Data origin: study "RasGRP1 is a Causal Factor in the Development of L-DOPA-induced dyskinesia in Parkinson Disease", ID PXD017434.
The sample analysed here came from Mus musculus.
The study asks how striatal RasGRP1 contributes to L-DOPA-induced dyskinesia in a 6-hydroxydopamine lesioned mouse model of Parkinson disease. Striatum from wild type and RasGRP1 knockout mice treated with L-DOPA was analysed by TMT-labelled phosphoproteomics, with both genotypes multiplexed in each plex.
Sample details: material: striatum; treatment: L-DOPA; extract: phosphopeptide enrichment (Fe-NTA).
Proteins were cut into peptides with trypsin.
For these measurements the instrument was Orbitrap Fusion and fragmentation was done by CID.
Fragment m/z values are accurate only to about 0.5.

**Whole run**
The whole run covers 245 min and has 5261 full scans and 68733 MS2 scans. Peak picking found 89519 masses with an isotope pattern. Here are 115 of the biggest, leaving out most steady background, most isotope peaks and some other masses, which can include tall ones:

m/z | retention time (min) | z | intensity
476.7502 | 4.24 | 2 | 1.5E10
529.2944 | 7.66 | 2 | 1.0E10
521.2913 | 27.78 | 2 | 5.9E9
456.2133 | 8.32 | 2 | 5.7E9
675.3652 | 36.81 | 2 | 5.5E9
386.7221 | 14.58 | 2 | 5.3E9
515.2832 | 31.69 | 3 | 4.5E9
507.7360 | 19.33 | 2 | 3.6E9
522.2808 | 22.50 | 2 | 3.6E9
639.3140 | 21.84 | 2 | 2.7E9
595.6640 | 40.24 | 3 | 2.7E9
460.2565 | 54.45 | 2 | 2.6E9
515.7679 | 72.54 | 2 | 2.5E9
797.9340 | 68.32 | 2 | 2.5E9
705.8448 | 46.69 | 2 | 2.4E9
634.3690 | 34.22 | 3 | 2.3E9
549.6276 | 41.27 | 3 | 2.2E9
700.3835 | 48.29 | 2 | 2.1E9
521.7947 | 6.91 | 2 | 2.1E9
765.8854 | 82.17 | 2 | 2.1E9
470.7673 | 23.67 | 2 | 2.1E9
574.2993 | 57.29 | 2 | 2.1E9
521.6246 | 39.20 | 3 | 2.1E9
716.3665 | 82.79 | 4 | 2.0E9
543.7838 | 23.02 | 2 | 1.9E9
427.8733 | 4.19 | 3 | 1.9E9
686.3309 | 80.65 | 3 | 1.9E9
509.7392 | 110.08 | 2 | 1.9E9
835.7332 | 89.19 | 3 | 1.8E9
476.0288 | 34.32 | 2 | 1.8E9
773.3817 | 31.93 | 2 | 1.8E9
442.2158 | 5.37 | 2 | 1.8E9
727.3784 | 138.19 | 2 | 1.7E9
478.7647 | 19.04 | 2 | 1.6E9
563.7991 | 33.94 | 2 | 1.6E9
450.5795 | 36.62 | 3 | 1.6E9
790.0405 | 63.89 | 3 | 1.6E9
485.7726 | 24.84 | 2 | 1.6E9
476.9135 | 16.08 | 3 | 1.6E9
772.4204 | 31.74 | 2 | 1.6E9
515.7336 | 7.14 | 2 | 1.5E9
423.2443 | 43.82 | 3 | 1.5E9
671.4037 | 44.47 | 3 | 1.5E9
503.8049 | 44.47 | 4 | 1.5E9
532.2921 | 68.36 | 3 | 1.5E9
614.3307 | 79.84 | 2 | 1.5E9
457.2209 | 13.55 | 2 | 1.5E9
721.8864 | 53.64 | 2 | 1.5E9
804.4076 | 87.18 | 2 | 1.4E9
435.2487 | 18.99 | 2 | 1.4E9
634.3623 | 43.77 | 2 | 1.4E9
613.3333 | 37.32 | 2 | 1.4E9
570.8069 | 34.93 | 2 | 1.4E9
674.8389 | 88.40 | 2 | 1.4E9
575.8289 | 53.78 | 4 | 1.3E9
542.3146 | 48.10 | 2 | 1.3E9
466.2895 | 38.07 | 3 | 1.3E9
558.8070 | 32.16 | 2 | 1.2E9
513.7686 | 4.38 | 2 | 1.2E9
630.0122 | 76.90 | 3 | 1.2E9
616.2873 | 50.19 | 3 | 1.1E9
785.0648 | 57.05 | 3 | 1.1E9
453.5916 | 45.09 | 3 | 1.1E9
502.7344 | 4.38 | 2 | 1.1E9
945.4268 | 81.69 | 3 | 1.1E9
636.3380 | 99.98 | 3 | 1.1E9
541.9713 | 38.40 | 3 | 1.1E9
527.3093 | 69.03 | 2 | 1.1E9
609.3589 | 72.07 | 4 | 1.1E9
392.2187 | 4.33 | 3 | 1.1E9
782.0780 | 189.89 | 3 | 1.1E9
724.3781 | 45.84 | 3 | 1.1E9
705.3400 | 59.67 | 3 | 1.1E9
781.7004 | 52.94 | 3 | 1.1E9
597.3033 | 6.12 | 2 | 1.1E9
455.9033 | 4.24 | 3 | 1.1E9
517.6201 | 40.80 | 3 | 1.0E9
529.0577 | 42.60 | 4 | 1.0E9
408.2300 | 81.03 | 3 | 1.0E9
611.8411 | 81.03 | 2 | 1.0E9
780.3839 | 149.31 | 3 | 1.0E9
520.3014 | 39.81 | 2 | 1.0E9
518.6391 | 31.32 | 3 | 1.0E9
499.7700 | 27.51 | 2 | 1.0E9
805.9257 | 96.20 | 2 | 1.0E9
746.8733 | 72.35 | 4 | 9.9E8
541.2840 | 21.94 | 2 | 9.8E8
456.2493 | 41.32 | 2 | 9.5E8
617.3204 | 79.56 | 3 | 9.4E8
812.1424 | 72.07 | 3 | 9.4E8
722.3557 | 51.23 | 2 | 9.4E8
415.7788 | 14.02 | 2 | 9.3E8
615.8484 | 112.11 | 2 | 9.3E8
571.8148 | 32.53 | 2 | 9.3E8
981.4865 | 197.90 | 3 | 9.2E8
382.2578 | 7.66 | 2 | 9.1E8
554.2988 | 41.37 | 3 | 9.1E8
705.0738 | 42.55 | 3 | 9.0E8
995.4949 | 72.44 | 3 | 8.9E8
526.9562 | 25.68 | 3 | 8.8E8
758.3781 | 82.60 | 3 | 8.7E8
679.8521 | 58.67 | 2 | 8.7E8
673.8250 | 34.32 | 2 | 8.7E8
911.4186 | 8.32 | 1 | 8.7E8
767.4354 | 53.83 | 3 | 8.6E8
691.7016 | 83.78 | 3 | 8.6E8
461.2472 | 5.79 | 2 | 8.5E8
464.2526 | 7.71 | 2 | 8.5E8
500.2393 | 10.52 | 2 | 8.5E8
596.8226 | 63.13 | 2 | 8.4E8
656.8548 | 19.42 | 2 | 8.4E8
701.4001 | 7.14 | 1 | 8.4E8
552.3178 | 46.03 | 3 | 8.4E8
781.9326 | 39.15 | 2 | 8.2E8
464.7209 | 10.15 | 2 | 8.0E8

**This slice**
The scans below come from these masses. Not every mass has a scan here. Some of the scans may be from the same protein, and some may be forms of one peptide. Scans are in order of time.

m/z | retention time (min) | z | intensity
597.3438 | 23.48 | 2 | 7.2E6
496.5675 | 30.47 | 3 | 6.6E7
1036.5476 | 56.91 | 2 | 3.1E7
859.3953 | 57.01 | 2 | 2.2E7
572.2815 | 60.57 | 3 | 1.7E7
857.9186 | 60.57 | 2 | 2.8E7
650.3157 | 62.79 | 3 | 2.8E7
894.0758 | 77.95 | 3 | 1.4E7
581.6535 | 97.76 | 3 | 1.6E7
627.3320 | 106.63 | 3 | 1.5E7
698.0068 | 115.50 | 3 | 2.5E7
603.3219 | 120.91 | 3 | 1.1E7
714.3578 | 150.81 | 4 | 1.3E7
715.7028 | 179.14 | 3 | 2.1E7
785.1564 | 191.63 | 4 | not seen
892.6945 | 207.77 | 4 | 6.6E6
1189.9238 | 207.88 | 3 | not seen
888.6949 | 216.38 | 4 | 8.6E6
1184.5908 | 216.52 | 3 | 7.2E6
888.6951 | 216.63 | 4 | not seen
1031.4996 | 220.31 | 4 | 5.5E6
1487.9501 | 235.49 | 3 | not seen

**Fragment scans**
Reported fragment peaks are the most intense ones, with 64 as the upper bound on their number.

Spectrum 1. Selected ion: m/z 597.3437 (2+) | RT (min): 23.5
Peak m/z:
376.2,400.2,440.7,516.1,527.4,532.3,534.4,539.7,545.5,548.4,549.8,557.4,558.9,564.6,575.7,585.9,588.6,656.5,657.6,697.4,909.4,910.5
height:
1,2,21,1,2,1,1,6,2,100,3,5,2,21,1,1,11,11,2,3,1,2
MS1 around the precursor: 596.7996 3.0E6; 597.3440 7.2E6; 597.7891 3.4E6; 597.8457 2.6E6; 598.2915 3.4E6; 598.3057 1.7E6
Interpreted peaks: none made
Match: no peptide assigned

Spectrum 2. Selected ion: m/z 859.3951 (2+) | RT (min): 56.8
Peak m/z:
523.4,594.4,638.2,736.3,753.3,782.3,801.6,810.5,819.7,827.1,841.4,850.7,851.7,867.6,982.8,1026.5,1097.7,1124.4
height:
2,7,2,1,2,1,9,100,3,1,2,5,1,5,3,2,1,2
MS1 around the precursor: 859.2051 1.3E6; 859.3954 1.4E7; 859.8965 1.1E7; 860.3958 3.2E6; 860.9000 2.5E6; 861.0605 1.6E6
Interpreted peaks: 594.4: y3 | 867.6: y6 | 982.8: y7 | 1026.5: b8-H3PO4 | 1124.4: b8
Match: (tmt)-SHS(ph)DN(deam)GTDAFK(tmt)
Certainty: 45%
Runners-up: other (55%)
Protein: Sorbin and SH3 domain-containing protein 2 (Sorbs2, Q3UTJ2), if the peptide is right

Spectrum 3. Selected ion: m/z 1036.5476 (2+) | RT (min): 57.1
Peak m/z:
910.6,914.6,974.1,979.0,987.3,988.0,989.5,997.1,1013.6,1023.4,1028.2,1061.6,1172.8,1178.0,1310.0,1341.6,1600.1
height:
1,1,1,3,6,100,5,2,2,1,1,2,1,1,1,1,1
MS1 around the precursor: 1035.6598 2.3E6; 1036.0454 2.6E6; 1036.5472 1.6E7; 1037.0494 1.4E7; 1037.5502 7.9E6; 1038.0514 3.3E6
Interpreted peaks: 914.6: b4-H3PO4 | 988.0: precursor-H3PO4²⁺ | 989.5: y7
Match: (tmt)-K(tmt)EES(ph)AGEEQVAK(tmt)
Certainty: 60%
Runners-up: other (40%)
Protein: Neurofilament light polypeptide (Nefl, P08551), if the peptide is right

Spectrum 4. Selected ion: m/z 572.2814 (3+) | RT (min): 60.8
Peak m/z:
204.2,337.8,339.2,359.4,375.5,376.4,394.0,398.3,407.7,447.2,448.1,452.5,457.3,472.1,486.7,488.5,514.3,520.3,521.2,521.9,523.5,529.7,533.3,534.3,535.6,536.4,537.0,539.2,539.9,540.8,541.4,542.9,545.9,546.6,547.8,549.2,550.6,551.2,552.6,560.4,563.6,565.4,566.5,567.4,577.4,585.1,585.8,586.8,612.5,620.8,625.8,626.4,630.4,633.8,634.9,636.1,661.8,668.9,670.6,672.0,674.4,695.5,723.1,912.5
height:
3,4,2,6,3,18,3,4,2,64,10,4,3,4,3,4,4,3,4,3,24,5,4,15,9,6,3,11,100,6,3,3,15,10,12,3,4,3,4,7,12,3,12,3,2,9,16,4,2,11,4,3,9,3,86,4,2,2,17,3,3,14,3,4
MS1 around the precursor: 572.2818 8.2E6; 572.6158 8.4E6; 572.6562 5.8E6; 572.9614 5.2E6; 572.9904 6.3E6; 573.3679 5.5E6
Interpreted peaks: 376.4: y1 | 447.2: y2 | 448.1: y2 13C | 539.9: precursor-H3PO4³⁺ | 546.6: y3 | 565.4: y9-H3PO4²⁺ | 566.5: precursor-H2O³⁺ | 634.9: b9²⁺ | 670.6: b10²⁺ or y10-NH3²⁺ | 912.5: b6
Match: (tmt)-EES(ph)AGEEQVAK(tmt)
Certainty: 99%
Protein: Neurofilament light polypeptide (Nefl, P08551)

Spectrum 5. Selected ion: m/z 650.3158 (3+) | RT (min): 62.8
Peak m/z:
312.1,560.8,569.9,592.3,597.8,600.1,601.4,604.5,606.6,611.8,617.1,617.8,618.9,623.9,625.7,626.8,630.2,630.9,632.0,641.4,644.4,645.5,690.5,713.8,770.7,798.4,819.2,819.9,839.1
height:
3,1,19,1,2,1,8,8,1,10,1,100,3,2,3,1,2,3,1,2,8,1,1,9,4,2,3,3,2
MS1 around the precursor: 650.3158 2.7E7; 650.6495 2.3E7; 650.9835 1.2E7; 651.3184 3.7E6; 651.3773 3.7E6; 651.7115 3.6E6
Interpreted peaks: 312.1: y2 | 569.9: y9²⁺ | 604.5: y10-H3PO4²⁺ | 617.8: precursor-H3PO4³⁺ | 641.4: b10-H3PO4²⁺ | 770.7: b12-H3PO4²⁺ | 819.2: b12²⁺ | 839.1: b13-H3PO4²⁺
Match: (tmt)-SVLDS(ph)PSRLDEEHR
Certainty: 75%
Runners-up: (tmt)-SVLDSPS(ph)RLDEEHR (15%)
Too few site-determining ions to place the modification firmly.
Protein: Dystrobrevin (Dtnb, G3UXK0)

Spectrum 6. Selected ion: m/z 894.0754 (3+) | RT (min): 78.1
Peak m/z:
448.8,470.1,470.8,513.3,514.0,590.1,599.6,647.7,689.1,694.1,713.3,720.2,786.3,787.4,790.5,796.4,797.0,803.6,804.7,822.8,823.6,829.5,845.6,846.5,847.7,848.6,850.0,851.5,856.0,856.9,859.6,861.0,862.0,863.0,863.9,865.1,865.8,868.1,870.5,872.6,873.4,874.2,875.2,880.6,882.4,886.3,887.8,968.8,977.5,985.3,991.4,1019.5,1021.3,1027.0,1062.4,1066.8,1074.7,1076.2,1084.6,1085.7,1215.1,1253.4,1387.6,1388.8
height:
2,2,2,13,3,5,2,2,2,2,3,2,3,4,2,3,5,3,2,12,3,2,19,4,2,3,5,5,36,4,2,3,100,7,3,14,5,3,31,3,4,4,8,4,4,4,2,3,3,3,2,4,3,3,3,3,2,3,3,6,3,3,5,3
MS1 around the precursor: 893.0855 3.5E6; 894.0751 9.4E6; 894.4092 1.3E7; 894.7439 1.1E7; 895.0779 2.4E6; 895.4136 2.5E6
Interpreted peaks: 513.3: y4 | 713.3: y6 | 822.8: y15²⁺ | 1019.5: b7-H2O
Match: (tmt)-SVSESHT(ph)PC(cam)PSESTGDTVPLQR
Certainty: 60%
Runners-up: (tmt)-SVSES(ph)HTPC(cam)PSESTGDTVPLQR (5%); (tmt)-SVS(ph)ESHTPC(cam)PSESTGDTVPLQR (5%); other (30%)
Too few site-determining ions to place the modification firmly.
Protein: TBC1 domain family member 22A (Tbc1d22a, Q8R5A6), if the peptide is right

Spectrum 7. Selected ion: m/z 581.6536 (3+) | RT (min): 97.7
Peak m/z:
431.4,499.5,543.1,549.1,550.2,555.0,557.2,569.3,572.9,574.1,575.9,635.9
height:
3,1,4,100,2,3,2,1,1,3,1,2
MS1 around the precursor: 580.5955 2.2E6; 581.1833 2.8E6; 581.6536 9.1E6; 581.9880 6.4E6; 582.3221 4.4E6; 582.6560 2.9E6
Interpreted peaks: 431.4: y5²⁺ | 549.1: precursor-H3PO4³⁺ | 574.1: y8²⁺
Match: (tmt)-SLS(ph)LGDK(tmt)EISR
Certainty: 35%
Runners-up: (tmt)-S(ph)LSLGDK(tmt)EISR (25%); other (40%)
Too few site-determining ions to place the modification firmly.
Protein: Synergin gamma (Synrg, Q5SV85), if the peptide is right

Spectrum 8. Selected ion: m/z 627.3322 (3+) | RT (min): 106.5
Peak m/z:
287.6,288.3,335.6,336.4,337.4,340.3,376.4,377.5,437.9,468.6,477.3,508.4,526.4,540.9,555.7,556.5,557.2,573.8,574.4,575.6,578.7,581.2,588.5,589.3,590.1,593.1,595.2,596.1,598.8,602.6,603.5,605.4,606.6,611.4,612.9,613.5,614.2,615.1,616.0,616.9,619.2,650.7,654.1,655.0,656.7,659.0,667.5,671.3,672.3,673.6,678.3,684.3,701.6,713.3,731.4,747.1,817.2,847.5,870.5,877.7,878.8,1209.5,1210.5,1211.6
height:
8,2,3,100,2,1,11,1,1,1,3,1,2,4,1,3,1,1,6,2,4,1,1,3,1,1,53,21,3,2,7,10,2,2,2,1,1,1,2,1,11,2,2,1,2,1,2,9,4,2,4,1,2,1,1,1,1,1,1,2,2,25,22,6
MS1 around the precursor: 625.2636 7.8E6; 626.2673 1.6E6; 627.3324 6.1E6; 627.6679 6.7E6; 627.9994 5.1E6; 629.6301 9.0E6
Interpreted peaks: 287.6: y3²⁺ | 336.4: y4²⁺ | 376.4: y1 | 377.5: y1 13C | 477.3: y2 | 574.4: y3 | 575.6: y3 13C | 589.3: y8²⁺ | 595.2: precursor-H3PO4³⁺ | 605.4: b9²⁺ | 671.3: y4 | 672.3: y4 13C | 1209.5: b9 | 1210.5: b9 13C
Match: (tmt)-TADSVS(ph)PLEPPTK(tmt)
Certainty: 85%
Runners-up: (tmt)-TADS(ph)VSPLEPPTK(tmt) (10%)
Too few site-determining ions to place the modification firmly.
Protein: Synergin gamma (Synrg, Q5SV85)

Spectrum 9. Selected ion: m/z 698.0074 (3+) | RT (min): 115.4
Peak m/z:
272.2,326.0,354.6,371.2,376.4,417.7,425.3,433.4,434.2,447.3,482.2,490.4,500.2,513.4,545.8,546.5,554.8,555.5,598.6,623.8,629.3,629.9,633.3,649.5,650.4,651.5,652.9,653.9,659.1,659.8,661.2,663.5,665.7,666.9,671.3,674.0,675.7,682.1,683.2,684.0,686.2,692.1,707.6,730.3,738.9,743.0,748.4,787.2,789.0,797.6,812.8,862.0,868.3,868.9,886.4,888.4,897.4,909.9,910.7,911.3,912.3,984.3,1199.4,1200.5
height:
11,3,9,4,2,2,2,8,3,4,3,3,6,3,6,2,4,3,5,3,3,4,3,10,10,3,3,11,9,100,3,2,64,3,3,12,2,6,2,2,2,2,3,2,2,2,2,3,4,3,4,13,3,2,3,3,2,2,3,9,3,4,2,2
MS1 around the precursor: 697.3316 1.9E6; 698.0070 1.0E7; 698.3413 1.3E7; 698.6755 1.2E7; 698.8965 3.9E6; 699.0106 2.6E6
Interpreted peaks: 272.2: y2 | 354.6: b5²⁺ | 371.2: y3 | 482.2: y4-H2O | 500.2: y4 | 513.4: b3 | 554.8: b8²⁺ | 629.3: y5 | 665.7: precursor-H3PO4³⁺ | 730.3: y6 | 862.0: b14-H3PO4²⁺ | 886.4: y8-H3PO4 | 897.4: y7 | 911.3: b14²⁺ | 984.3: y8 | 1199.4: y10 | 1200.5: y10 13C
Match: (tmt)-GLLHGWSQSS(ph)TEEVPR
Certainty: 85%
Runners-up: (tmt)-GLLHGWSQSST(ph)EEVPR (5%)
Too few site-determining ions to place the modification firmly.
Protein: Sorbin and SH3 domain-containing protein 2 (Sorbs2, Q3UTJ2)

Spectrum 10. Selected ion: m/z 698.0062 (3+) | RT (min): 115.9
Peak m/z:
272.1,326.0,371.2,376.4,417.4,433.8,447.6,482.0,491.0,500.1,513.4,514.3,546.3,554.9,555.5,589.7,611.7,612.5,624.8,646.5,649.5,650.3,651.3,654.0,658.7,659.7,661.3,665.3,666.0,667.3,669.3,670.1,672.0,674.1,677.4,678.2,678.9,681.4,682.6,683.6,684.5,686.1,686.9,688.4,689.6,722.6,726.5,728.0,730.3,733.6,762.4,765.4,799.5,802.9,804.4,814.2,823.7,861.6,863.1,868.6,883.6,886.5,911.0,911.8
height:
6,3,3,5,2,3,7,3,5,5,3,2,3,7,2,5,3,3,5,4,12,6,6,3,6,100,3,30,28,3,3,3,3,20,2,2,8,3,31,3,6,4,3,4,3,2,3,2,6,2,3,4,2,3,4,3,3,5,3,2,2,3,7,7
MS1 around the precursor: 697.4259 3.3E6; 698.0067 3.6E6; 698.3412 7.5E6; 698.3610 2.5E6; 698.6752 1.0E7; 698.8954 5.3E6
Same precursor as scan 9. The peaks in common include that scan's b3, y2, y3 and y6.
Interpreted peaks: 272.1: y2 | 371.2: y3 | 513.4: b3 | 650.3: b4 | 665.3: precursor-H3PO4³⁺ | 730.3: y6
Match: (tmt)-GLLHGWSQSS(ph)TEEVPR
Certainty: 50%
Runners-up: (tmt)-GLLHGWSQS(ph)STEEVPR (40%)
Too few site-determining ions to place the modification firmly.
Protein: Sorbin and SH3 domain-containing protein 2 (Sorbs2, Q3UTJ2)

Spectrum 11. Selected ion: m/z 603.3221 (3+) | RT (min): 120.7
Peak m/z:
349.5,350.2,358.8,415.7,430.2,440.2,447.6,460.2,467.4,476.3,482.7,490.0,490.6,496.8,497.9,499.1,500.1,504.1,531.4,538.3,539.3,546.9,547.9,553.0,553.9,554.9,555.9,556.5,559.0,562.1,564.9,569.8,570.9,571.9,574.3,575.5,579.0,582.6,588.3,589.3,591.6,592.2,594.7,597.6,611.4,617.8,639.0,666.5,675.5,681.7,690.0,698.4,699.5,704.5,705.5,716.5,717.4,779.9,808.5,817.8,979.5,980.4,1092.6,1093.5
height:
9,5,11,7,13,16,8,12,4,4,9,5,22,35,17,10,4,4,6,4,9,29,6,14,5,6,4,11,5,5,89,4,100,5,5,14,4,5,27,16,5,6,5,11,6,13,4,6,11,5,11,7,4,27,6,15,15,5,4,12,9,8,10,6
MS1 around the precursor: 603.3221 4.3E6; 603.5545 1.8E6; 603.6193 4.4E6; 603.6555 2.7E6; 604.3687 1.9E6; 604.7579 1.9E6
Interpreted peaks: 358.8: y7²⁺ | 430.2: y4 | 531.4: y5 | 546.9: b8²⁺ | 570.9: precursor-H3PO4³⁺ | 588.3: y6 | 597.6: precursor-H2O³⁺ | 690.0: b11²⁺ | 716.5: y7 | 817.8: b14²⁺ | 979.5: b7 | 1092.6: b8 | 1093.5: b8 13C
Match: (tmt)-LLSTS(ph)PALQGTPASR
Certainty: 80%
Runners-up: (tmt)-LLS(ph)TSPALQGTPASR (10%); (tmt)-LLST(ph)SPALQGTPASR (5%)
Too few site-determining ions to place the modification firmly.
Protein: Neurochondrin (Ncdn, Q9Z0E0)

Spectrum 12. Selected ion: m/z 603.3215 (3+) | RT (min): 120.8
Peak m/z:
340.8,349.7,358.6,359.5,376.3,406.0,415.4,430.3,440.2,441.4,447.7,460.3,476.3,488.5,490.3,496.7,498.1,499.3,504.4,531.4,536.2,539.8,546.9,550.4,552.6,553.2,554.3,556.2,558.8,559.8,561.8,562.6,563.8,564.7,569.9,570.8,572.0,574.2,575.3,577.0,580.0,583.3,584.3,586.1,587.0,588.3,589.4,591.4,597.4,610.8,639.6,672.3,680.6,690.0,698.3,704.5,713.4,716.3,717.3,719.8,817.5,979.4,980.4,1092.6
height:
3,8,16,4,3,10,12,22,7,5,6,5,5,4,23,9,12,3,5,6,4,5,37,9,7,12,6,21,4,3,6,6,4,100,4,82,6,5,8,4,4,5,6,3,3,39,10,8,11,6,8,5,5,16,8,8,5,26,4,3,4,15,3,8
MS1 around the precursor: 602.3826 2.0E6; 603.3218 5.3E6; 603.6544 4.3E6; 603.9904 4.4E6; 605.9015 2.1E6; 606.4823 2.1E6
Interpreted peaks: 358.6: y7²⁺ | 415.4: y8²⁺ | 430.3: y4 | 490.3: b7²⁺ or y10-H2O²⁺ | 498.1: b8-H3PO4²⁺ | 531.4: y5 | 546.9: b8²⁺ | 570.8: precursor-H3PO4³⁺ | 584.3: y12-H3PO4²⁺ | 588.3: y6 | 589.4: y6 13C | 597.4: precursor-H2O³⁺ | 610.8: b9²⁺ | 639.6: b10²⁺ | 690.0: b11²⁺ | 698.3: y7-H2O | 713.4: b5-H3PO4 | 716.3: y7 | 717.3: y7 13C | 817.5: b14²⁺ | 979.4: b7 | 980.4: b7 13C | 1092.6: b8
Match: (tmt)-LLSTS(ph)PALQGTPASR
Certainty: 80%
Runners-up: (tmt)-LLST(ph)SPALQGTPASR (10%); (tmt)-LLS(ph)TSPALQGTPASR (10%)
Too few site-determining ions to place the modification firmly.
Protein: Neurochondrin (Ncdn, Q9Z0E0)

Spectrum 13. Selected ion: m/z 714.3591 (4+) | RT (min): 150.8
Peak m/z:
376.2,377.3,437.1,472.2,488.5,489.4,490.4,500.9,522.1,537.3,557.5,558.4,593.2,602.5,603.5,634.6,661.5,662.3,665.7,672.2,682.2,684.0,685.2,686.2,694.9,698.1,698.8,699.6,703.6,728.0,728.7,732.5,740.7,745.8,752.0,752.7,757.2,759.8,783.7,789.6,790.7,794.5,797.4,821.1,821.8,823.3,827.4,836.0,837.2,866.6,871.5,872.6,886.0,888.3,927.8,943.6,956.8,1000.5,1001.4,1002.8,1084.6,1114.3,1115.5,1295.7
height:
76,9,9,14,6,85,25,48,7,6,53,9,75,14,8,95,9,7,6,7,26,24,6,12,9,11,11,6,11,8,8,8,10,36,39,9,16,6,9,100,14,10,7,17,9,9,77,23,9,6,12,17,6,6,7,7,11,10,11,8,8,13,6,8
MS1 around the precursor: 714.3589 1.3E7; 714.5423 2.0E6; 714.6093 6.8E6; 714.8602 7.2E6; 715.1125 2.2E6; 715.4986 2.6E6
Interpreted peaks: 376.2: y1 | 377.3: y1 13C | 489.4: y2 | 490.4: y2 13C | 500.9: b10²⁺ | 557.5: b11²⁺ | 593.2: b12²⁺ | 602.5: y3 | 634.6: b13-H3PO4²⁺ | 672.2: b6 | 745.8: y12²⁺ | 836.0: y13²⁺ | 866.6: b17-H2O²⁺ | 871.5: y14²⁺ | 872.6: b8 | 943.6: b9 | 956.8: y16²⁺ | 1000.5: b10
Match: (tmt)-AAAASAAEAGIAT(ph)PGTEDSDDALLK(tmt)
Certainty: 55%
Runners-up: (tmt)-AAAASAAEAGIATPGTEDS(ph)DDALLK(tmt) (20%); (tmt)-AAAASAAEAGIATPGT(ph)EDSDDALLK(tmt) (10%)
Too few site-determining ions to place the modification firmly.
Protein: 26S proteasome non-ATPase regulatory subunit 4 (Psmd4, O35226)

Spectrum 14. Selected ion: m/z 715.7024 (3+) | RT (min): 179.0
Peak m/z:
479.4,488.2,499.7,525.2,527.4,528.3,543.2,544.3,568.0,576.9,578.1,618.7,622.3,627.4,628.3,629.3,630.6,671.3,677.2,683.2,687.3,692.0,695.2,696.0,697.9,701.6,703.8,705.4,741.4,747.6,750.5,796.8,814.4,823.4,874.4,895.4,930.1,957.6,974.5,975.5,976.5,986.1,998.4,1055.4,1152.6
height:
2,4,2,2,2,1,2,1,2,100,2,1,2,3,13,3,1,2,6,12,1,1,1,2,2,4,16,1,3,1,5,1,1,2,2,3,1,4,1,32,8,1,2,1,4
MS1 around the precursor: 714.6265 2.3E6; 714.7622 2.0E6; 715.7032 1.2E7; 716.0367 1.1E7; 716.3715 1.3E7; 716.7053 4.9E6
Interpreted peaks: 499.7: y9²⁺ | 568.0: y11-H2O²⁺ | 576.9: y11²⁺ | 627.4: y12²⁺ | 628.3: y6 | 629.3: y6 13C | 683.2: precursor-H3PO4³⁺ | 750.5: b12-H2O²⁺ | 895.4: b7-H3PO4 | 975.5: b7-H2O | 976.5: b7-H2O 13C | 998.4: y9 | 1152.6: y11
Match: (tmt)-LAIS(ph)PTTPGPSWPGDALR
Certainty: 85%
Runners-up: other (15%)
Protein: Neurochondrin (Ncdn, Q9Z0E0)

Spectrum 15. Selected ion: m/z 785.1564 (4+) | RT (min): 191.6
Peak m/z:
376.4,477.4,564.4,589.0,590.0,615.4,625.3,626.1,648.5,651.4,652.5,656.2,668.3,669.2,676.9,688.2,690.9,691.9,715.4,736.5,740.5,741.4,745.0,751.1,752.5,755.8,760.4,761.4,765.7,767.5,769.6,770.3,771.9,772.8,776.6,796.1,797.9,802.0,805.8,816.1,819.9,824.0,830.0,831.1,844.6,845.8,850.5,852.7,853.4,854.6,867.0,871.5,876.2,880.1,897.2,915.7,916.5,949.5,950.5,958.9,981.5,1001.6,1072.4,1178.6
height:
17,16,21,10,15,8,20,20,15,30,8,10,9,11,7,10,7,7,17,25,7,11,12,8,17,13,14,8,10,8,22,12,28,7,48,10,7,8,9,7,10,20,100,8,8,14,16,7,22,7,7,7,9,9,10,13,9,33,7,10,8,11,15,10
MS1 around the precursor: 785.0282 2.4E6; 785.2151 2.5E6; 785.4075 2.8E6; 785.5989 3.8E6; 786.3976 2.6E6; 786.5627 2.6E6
Interpreted peaks: 376.4: y1 | 477.4: y2 | 564.4: y3 | 651.4: y4 | 652.5: y4 13C | 676.9: y8²⁺ | 690.9: b11²⁺ | 752.5: y5 | 819.9: b13²⁺ | 844.6: b14-H3PO4²⁺ | 1072.4: b15²⁺ | 1178.6: b9
Match: (tmt)-QLS(ph)LEGAGLAMEEFK(tmt)ENTSSTK(tmt)
Certainty: 95%
Protein: Synergin gamma (Synrg, Q5SV85)

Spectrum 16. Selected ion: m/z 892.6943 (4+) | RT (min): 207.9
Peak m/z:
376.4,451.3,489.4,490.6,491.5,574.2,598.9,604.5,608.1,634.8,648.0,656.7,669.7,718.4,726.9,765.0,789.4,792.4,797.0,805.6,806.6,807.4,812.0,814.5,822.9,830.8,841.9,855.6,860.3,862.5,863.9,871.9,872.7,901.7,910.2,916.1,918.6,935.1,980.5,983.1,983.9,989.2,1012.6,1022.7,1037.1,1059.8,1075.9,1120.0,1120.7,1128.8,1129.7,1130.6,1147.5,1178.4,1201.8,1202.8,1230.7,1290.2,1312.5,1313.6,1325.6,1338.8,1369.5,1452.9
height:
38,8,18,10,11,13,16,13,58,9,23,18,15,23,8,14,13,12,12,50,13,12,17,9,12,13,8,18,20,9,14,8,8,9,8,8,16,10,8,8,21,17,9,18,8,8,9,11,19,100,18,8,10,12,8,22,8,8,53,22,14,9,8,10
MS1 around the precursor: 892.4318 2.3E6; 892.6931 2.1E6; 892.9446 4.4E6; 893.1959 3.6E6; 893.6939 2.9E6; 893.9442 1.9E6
Interpreted peaks: 376.4: y1 | 489.4: y2 | 604.5: y3 | 718.4: y4 | 805.6: y5 | 806.6: y5 13C | 918.6: y6 | 980.5: y16²⁺ | 983.9: b16²⁺ | 1128.8: y19²⁺ | 1147.5: b9-H2O | 1290.2: b22²⁺ | 1312.5: b10 | 1313.6: b10 13C | 1325.6: b23²⁺
Match: (tmt)-SY(ph)SSSSGSLM(ox)PSLENLDLSQVAAISNDLK(tmt)
Certainty: 25%
Runners-up: (tmt)-SYS(ph)SSSGSLM(ox)PSLENLDLSQVAAISNDLK(tmt) (15%); (tmt)-SYSS(ph)SSGSLM(ox)PSLENLDLSQVAAISNDLK(tmt) (10%); (tmt)-SYSSS(ph)SGSLM(ox)PSLENLDLSQVAAISNDLK(tmt) (10%); other (40%)
Too few site-determining ions to place the modification firmly.
Protein: Neurofilament light polypeptide (Nefl, P08551), if the peptide is right

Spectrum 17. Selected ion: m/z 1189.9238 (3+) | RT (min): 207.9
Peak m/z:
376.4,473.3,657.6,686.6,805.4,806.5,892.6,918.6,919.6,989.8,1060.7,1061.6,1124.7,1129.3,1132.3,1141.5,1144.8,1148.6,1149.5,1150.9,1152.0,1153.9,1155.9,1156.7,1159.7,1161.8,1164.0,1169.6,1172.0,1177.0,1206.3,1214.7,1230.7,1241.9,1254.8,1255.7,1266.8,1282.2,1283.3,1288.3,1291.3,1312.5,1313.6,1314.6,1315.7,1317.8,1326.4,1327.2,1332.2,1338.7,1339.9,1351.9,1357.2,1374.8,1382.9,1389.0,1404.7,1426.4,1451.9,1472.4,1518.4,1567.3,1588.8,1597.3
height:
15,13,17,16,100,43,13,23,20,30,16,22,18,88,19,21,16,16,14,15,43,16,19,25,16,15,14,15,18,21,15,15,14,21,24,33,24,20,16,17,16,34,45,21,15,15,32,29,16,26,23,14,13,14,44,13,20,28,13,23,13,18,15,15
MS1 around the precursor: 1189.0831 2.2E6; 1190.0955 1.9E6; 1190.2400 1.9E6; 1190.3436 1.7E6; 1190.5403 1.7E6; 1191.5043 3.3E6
Interpreted peaks: 376.4: y1 | 805.4: y5 | 806.5: y5 13C | 918.6: y6 | 989.8: y7 | 1060.7: y8 | 1159.7: y9 | 1214.7: b10-H3PO4 | 1254.8: b21²⁺ | 1312.5: b10 | 1374.8: y11
Match: (tmt)-SYSSS(ph)SGSLM(ox)PSLENLDLSQVAAISNDLK(tmt)
Certainty: 15%
Runners-up: (tmt)-SYSS(ph)SSGSLM(ox)PSLENLDLSQVAAISNDLK(tmt) (15%); (tmt)-SYS(ph)SSSGSLM(ox)PSLENLDLSQVAAISNDLK(tmt) (15%); (tmt)-SYSSSS(ph)GSLM(ox)PSLENLDLSQVAAISNDLK(tmt) (15%); other (40%)
Too few site-determining ions to place the modification firmly.
Protein: Neurofilament light polypeptide (Nefl, P08551), if the peptide is right

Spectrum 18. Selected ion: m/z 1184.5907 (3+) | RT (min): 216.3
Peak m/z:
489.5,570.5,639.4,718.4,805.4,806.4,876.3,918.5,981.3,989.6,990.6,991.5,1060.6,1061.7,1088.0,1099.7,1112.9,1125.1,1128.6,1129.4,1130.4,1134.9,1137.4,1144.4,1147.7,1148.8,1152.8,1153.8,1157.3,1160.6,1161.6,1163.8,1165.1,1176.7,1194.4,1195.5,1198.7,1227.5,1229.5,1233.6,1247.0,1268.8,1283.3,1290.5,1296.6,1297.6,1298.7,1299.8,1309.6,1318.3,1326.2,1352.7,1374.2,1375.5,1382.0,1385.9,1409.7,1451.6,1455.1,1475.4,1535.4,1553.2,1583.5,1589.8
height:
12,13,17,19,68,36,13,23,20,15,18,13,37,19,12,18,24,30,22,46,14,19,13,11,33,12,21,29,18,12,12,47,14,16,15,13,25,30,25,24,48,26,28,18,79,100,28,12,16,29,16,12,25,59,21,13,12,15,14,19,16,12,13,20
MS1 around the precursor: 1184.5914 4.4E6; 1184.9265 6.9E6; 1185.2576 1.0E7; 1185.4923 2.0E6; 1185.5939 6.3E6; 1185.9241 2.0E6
Interpreted peaks: 489.5: y2 | 718.4: y4 | 805.4: y5 | 806.4: y5 13C | 918.5: y6 | 989.6: y7 | 1060.6: y8 | 1061.7: y8 13C | 1128.6: y19²⁺ | 1194.4: y20²⁺ | 1247.0: b21²⁺ | 1268.8: b23-H3PO4²⁺ | 1296.6: b10 | 1374.2: b24²⁺ | 1375.5: b11-H2O | 1409.7: y25²⁺
Match: (tmt)-SYS(ph)SSSGSLMPSLENLDLSQVAAISNDLK(tmt)
Certainty: 20%
Runners-up: (tmt)-SYSS(ph)SSGSLMPSLENLDLSQVAAISNDLK(tmt) (20%); (tmt)-SYSSS(ph)SGSLMPSLENLDLSQVAAISNDLK(tmt) (10%); (tmt)-S(ph)YSSSSGSLMPSLENLDLSQVAAISNDLK(tmt) (10%); other (40%)
Too few site-determining ions to place the modification firmly.
Protein: Neurofilament light polypeptide (Nefl, P08551), if the peptide is right

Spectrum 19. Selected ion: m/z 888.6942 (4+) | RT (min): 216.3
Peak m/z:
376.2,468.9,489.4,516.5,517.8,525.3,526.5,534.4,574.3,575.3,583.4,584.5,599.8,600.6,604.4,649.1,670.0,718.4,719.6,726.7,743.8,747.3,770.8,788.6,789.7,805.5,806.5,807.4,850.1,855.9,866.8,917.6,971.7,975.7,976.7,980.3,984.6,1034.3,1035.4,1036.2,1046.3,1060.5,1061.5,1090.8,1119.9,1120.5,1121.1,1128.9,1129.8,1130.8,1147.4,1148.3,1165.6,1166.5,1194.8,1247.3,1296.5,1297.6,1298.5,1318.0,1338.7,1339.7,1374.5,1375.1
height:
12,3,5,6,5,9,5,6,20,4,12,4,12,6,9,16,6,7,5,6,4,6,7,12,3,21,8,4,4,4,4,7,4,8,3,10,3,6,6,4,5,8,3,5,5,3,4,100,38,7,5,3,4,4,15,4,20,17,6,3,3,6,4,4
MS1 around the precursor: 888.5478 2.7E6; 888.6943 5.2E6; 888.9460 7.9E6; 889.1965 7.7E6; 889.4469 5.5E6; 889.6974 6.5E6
Interpreted peaks: 376.2: y1 | 489.4: y2 | 583.4: b9²⁺ | 599.8: b10-H3PO4²⁺ | 604.4: y3 | 718.4: y4 | 805.5: y5 | 806.5: y5 13C | 980.3: y16²⁺ | 1060.5: y8 | 1061.5: y8 13C | 1128.9: y19²⁺ | 1165.6: b9 | 1296.5: b10 | 1297.6: b10 13C
Match: (tmt)-S(ph)YSSSSGSLMPSLENLDLSQVAAISNDLK(tmt)
Certainty: 20%
Runners-up: (tmt)-SY(ph)SSSSGSLMPSLENLDLSQVAAISNDLK(tmt) (15%); (tmt)-SYSSS(ph)SGSLMPSLENLDLSQVAAISNDLK(tmt) (10%); (tmt)-SYSSSS(ph)GSLMPSLENLDLSQVAAISNDLK(tmt) (10%); other (45%)
Too few site-determining ions to place the modification firmly.
Protein: Neurofilament light polypeptide (Nefl, P08551), if the peptide is right

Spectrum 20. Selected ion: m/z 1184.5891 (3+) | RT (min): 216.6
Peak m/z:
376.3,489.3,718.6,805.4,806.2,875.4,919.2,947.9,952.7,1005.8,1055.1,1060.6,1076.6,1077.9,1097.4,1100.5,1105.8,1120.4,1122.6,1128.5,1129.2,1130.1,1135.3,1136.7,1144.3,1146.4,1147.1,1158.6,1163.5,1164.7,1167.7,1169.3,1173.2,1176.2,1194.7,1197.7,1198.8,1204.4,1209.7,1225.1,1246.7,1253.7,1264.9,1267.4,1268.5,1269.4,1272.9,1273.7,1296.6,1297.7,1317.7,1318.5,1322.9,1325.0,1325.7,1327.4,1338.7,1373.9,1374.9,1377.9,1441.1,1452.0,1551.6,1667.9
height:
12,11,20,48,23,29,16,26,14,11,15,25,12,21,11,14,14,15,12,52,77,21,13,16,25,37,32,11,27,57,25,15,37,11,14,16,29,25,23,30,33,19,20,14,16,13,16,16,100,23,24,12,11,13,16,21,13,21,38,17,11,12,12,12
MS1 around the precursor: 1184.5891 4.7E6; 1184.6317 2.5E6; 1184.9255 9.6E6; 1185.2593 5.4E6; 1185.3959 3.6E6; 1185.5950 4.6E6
Interpreted peaks: 376.3: y1 | 489.3: y2 | 718.6: y4 | 805.4: y5 | 806.2: y5 13C | 919.2: b15²⁺ | 1060.6: y8 | 1128.5: y19²⁺ | 1246.7: b21²⁺ | 1268.5: b23-H3PO4²⁺ or a10 | 1296.6: b10 | 1297.7: b10 13C | 1317.7: b23²⁺ | 1322.9: y23²⁺ | 1374.9: y11
Match: (tmt)-SYS(ph)SSSGSLMPSLENLDLSQVAAISNDLK(tmt)
Certainty: 20%
Runners-up: (tmt)-SYSS(ph)SSGSLMPSLENLDLSQVAAISNDLK(tmt) (20%); (tmt)-SYSSS(ph)SGSLMPSLENLDLSQVAAISNDLK(tmt) (15%); (tmt)-SYSSSS(ph)GSLMPSLENLDLSQVAAISNDLK(tmt) (15%); other (30%)
Too few site-determining ions to place the modification firmly.
Protein: Neurofilament light polypeptide (Nefl, P08551), if the peptide is right

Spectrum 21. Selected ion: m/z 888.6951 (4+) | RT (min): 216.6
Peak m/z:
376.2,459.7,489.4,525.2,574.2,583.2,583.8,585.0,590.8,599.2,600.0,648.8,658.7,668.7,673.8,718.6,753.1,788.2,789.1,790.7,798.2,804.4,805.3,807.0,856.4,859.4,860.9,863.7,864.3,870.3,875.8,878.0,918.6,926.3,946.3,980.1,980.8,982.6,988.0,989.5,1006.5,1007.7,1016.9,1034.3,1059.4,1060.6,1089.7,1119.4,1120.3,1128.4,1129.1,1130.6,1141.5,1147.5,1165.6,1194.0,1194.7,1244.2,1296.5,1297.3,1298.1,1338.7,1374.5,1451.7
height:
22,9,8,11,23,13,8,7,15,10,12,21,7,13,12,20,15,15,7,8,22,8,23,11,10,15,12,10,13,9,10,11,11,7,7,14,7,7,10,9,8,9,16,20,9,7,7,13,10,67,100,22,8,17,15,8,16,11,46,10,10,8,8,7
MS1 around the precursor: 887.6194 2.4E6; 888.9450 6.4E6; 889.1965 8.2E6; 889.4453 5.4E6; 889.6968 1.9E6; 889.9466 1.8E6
Interpreted peaks: 376.2: y1 | 459.7: y6²⁺ | 489.4: y2 | 718.6: y4 | 805.3: y5 | 918.6: y6 | 980.1: y16²⁺ | 989.5: y7 | 1034.3: b8-H2O | 1089.7: b18²⁺ | 1128.4: y19²⁺ | 1141.5: y9-H2O | 1147.5: b9-H2O | 1165.6: b9 | 1194.0: y20²⁺ | 1296.5: b10 | 1374.5: b24²⁺ or y11
Match: (tmt)-SY(ph)SSSSGSLMPSLENLDLSQVAAISNDLK(tmt)
Certainty: 20%
Runners-up: (tmt)-S(ph)YSSSSGSLMPSLENLDLSQVAAISNDLK(tmt) (15%); (tmt)-SYSS(ph)SSGSLMPSLENLDLSQVAAISNDLK(tmt) (15%); (tmt)-SYS(ph)SSSGSLMPSLENLDLSQVAAISNDLK(tmt) (15%); other (35%)
Too few site-determining ions to place the modification firmly.
Protein: Neurofilament light polypeptide (Nefl, P08551), if the peptide is right

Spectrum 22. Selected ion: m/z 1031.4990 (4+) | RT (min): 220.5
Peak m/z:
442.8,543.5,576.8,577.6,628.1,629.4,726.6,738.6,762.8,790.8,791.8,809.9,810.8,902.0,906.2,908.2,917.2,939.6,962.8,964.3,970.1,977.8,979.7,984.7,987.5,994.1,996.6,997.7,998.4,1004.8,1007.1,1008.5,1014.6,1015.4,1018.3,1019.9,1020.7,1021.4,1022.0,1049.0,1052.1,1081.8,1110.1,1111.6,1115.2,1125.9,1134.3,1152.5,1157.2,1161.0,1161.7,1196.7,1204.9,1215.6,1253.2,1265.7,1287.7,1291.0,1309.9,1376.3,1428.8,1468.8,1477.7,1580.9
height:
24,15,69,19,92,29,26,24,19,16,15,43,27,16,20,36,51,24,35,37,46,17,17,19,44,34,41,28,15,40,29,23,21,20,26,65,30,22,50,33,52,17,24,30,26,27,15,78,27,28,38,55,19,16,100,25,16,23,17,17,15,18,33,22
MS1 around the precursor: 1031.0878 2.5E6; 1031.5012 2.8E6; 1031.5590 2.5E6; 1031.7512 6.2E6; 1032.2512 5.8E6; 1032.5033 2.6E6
Interpreted peaks: 576.8: y11²⁺ | 628.1: y6 | 809.9: y15²⁺ | 902.0: y17²⁺ | 998.4: y9 | 1134.3: y11-H2O | 1152.5: y11 | 1161.0: b19²⁺ | 1196.7: b20²⁺ | 1253.2: b21²⁺ | 1287.7: b22-H3PO4²⁺ | 1376.3: b23-H2O²⁺ | 1580.9: y31-H3PO4²⁺ or b12
Match: (tmt)-TLYEEAEEASDISQQVANLAIS(ph)PTTPGPSWPGDALR
Certainty: 50%
Runners-up: (tmt)-TLYEEAEEASDISQQVANLAISPTT(ph)PGPSWPGDALR (35%); other (15%)
Too few site-determining ions to place the modification firmly.
Protein: Neurochondrin (Ncdn, Q9Z0E0)

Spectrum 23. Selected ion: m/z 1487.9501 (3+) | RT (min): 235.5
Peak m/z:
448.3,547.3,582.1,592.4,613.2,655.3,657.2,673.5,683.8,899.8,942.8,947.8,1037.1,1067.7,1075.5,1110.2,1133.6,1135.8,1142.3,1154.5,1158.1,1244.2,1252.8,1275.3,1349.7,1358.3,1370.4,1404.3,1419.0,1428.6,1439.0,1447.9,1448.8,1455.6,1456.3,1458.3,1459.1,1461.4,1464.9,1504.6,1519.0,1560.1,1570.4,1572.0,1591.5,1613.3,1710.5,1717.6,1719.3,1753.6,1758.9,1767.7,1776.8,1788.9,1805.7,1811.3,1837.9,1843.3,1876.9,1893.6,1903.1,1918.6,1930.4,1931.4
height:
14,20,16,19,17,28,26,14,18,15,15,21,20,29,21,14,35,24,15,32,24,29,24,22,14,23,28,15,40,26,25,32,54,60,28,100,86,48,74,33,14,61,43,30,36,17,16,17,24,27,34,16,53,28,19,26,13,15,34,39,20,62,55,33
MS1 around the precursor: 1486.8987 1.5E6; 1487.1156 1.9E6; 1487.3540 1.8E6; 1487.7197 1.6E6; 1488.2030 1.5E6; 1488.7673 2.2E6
Interpreted peaks: none made
Match: no peptide assigned

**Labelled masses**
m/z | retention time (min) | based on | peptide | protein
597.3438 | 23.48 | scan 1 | unlabelled | -
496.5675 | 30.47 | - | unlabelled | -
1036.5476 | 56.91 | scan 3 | (tmt)-K(tmt)EES(ph)AGEEQVAK(tmt) (uncertain) | Nefl, if the peptide is right
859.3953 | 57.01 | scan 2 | (tmt)-SHS(ph)DN(deam)GTDAFK(tmt) (only a guess) | Sorbs2, if the peptide is right
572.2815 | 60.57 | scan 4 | (tmt)-EES(ph)AGEEQVAK(tmt) | Nefl
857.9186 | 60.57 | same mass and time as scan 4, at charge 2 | (tmt)-EES(ph)AGEEQVAK(tmt) | Nefl
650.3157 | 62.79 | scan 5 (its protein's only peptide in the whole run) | (tmt)-SVLDS(ph)PSRLDEEHR (site uncertain) | Dtnb (rests on one peptide)
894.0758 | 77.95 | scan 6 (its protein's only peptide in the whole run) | (tmt)-SVSESHT(ph)PC(cam)PSESTGDTVPLQR (uncertain) | Tbc1d22a, if the peptide is right (rests on one peptide)
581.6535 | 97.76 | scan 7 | (tmt)-SLS(ph)LGDK(tmt)EISR (only a guess) | Synrg, if the peptide is right
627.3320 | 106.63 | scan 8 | (tmt)-TADSVS(ph)PLEPPTK(tmt) (site uncertain) | Synrg
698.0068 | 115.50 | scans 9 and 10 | (tmt)-GLLHGWSQSS(ph)TEEVPR (site uncertain) | Sorbs2
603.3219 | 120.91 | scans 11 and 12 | (tmt)-LLSTS(ph)PALQGTPASR (site uncertain) | Ncdn
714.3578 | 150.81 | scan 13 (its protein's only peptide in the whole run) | (tmt)-AAAASAAEAGIAT(ph)PGTEDSDDALLK(tmt) (site uncertain) | Psmd4 (rests on one peptide)
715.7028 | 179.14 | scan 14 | (tmt)-LAIS(ph)PTTPGPSWPGDALR | Ncdn
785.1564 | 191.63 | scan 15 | (tmt)-QLS(ph)LEGAGLAMEEFK(tmt)ENTSSTK(tmt) | Synrg
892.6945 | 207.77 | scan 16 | (tmt)-SY(ph)SSSSGSLM(ox)PSLENLDLSQVAAISNDLK(tmt) (only a guess) | Nefl, if the peptide is right
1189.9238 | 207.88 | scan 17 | (tmt)-SYSSS(ph)SGSLM(ox)PSLENLDLSQVAAISNDLK(tmt) (only a guess) | Nefl, if the peptide is right
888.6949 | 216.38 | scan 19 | (tmt)-S(ph)YSSSSGSLMPSLENLDLSQVAAISNDLK(tmt) (only a guess) | Nefl, if the peptide is right
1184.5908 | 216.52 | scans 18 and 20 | (tmt)-SYS(ph)SSSGSLMPSLENLDLSQVAAISNDLK(tmt) (only a guess) | Nefl, if the peptide is right
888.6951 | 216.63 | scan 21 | (tmt)-SY(ph)SSSSGSLMPSLENLDLSQVAAISNDLK(tmt) (only a guess) | Nefl, if the peptide is right
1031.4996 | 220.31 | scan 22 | (tmt)-TLYEEAEEASDISQQVANLAIS(ph)PTTPGPSWPGDALR (site uncertain) | Ncdn
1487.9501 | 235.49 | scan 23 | unlabelled | -

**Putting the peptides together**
- Scans 8 and 15: 2 peptides of Synergin gamma (Synrg, Q5SV85). These scans cover residues 571-583 and 742-763 of its 1306 residues. Scan 7 may belong here too.
- Scans 11, 12, 14 and 22: 3 peptides of Neurochondrin (Ncdn, Q9Z0E0). These scans cover residues 427-462 and 579-593 of its 729 residues.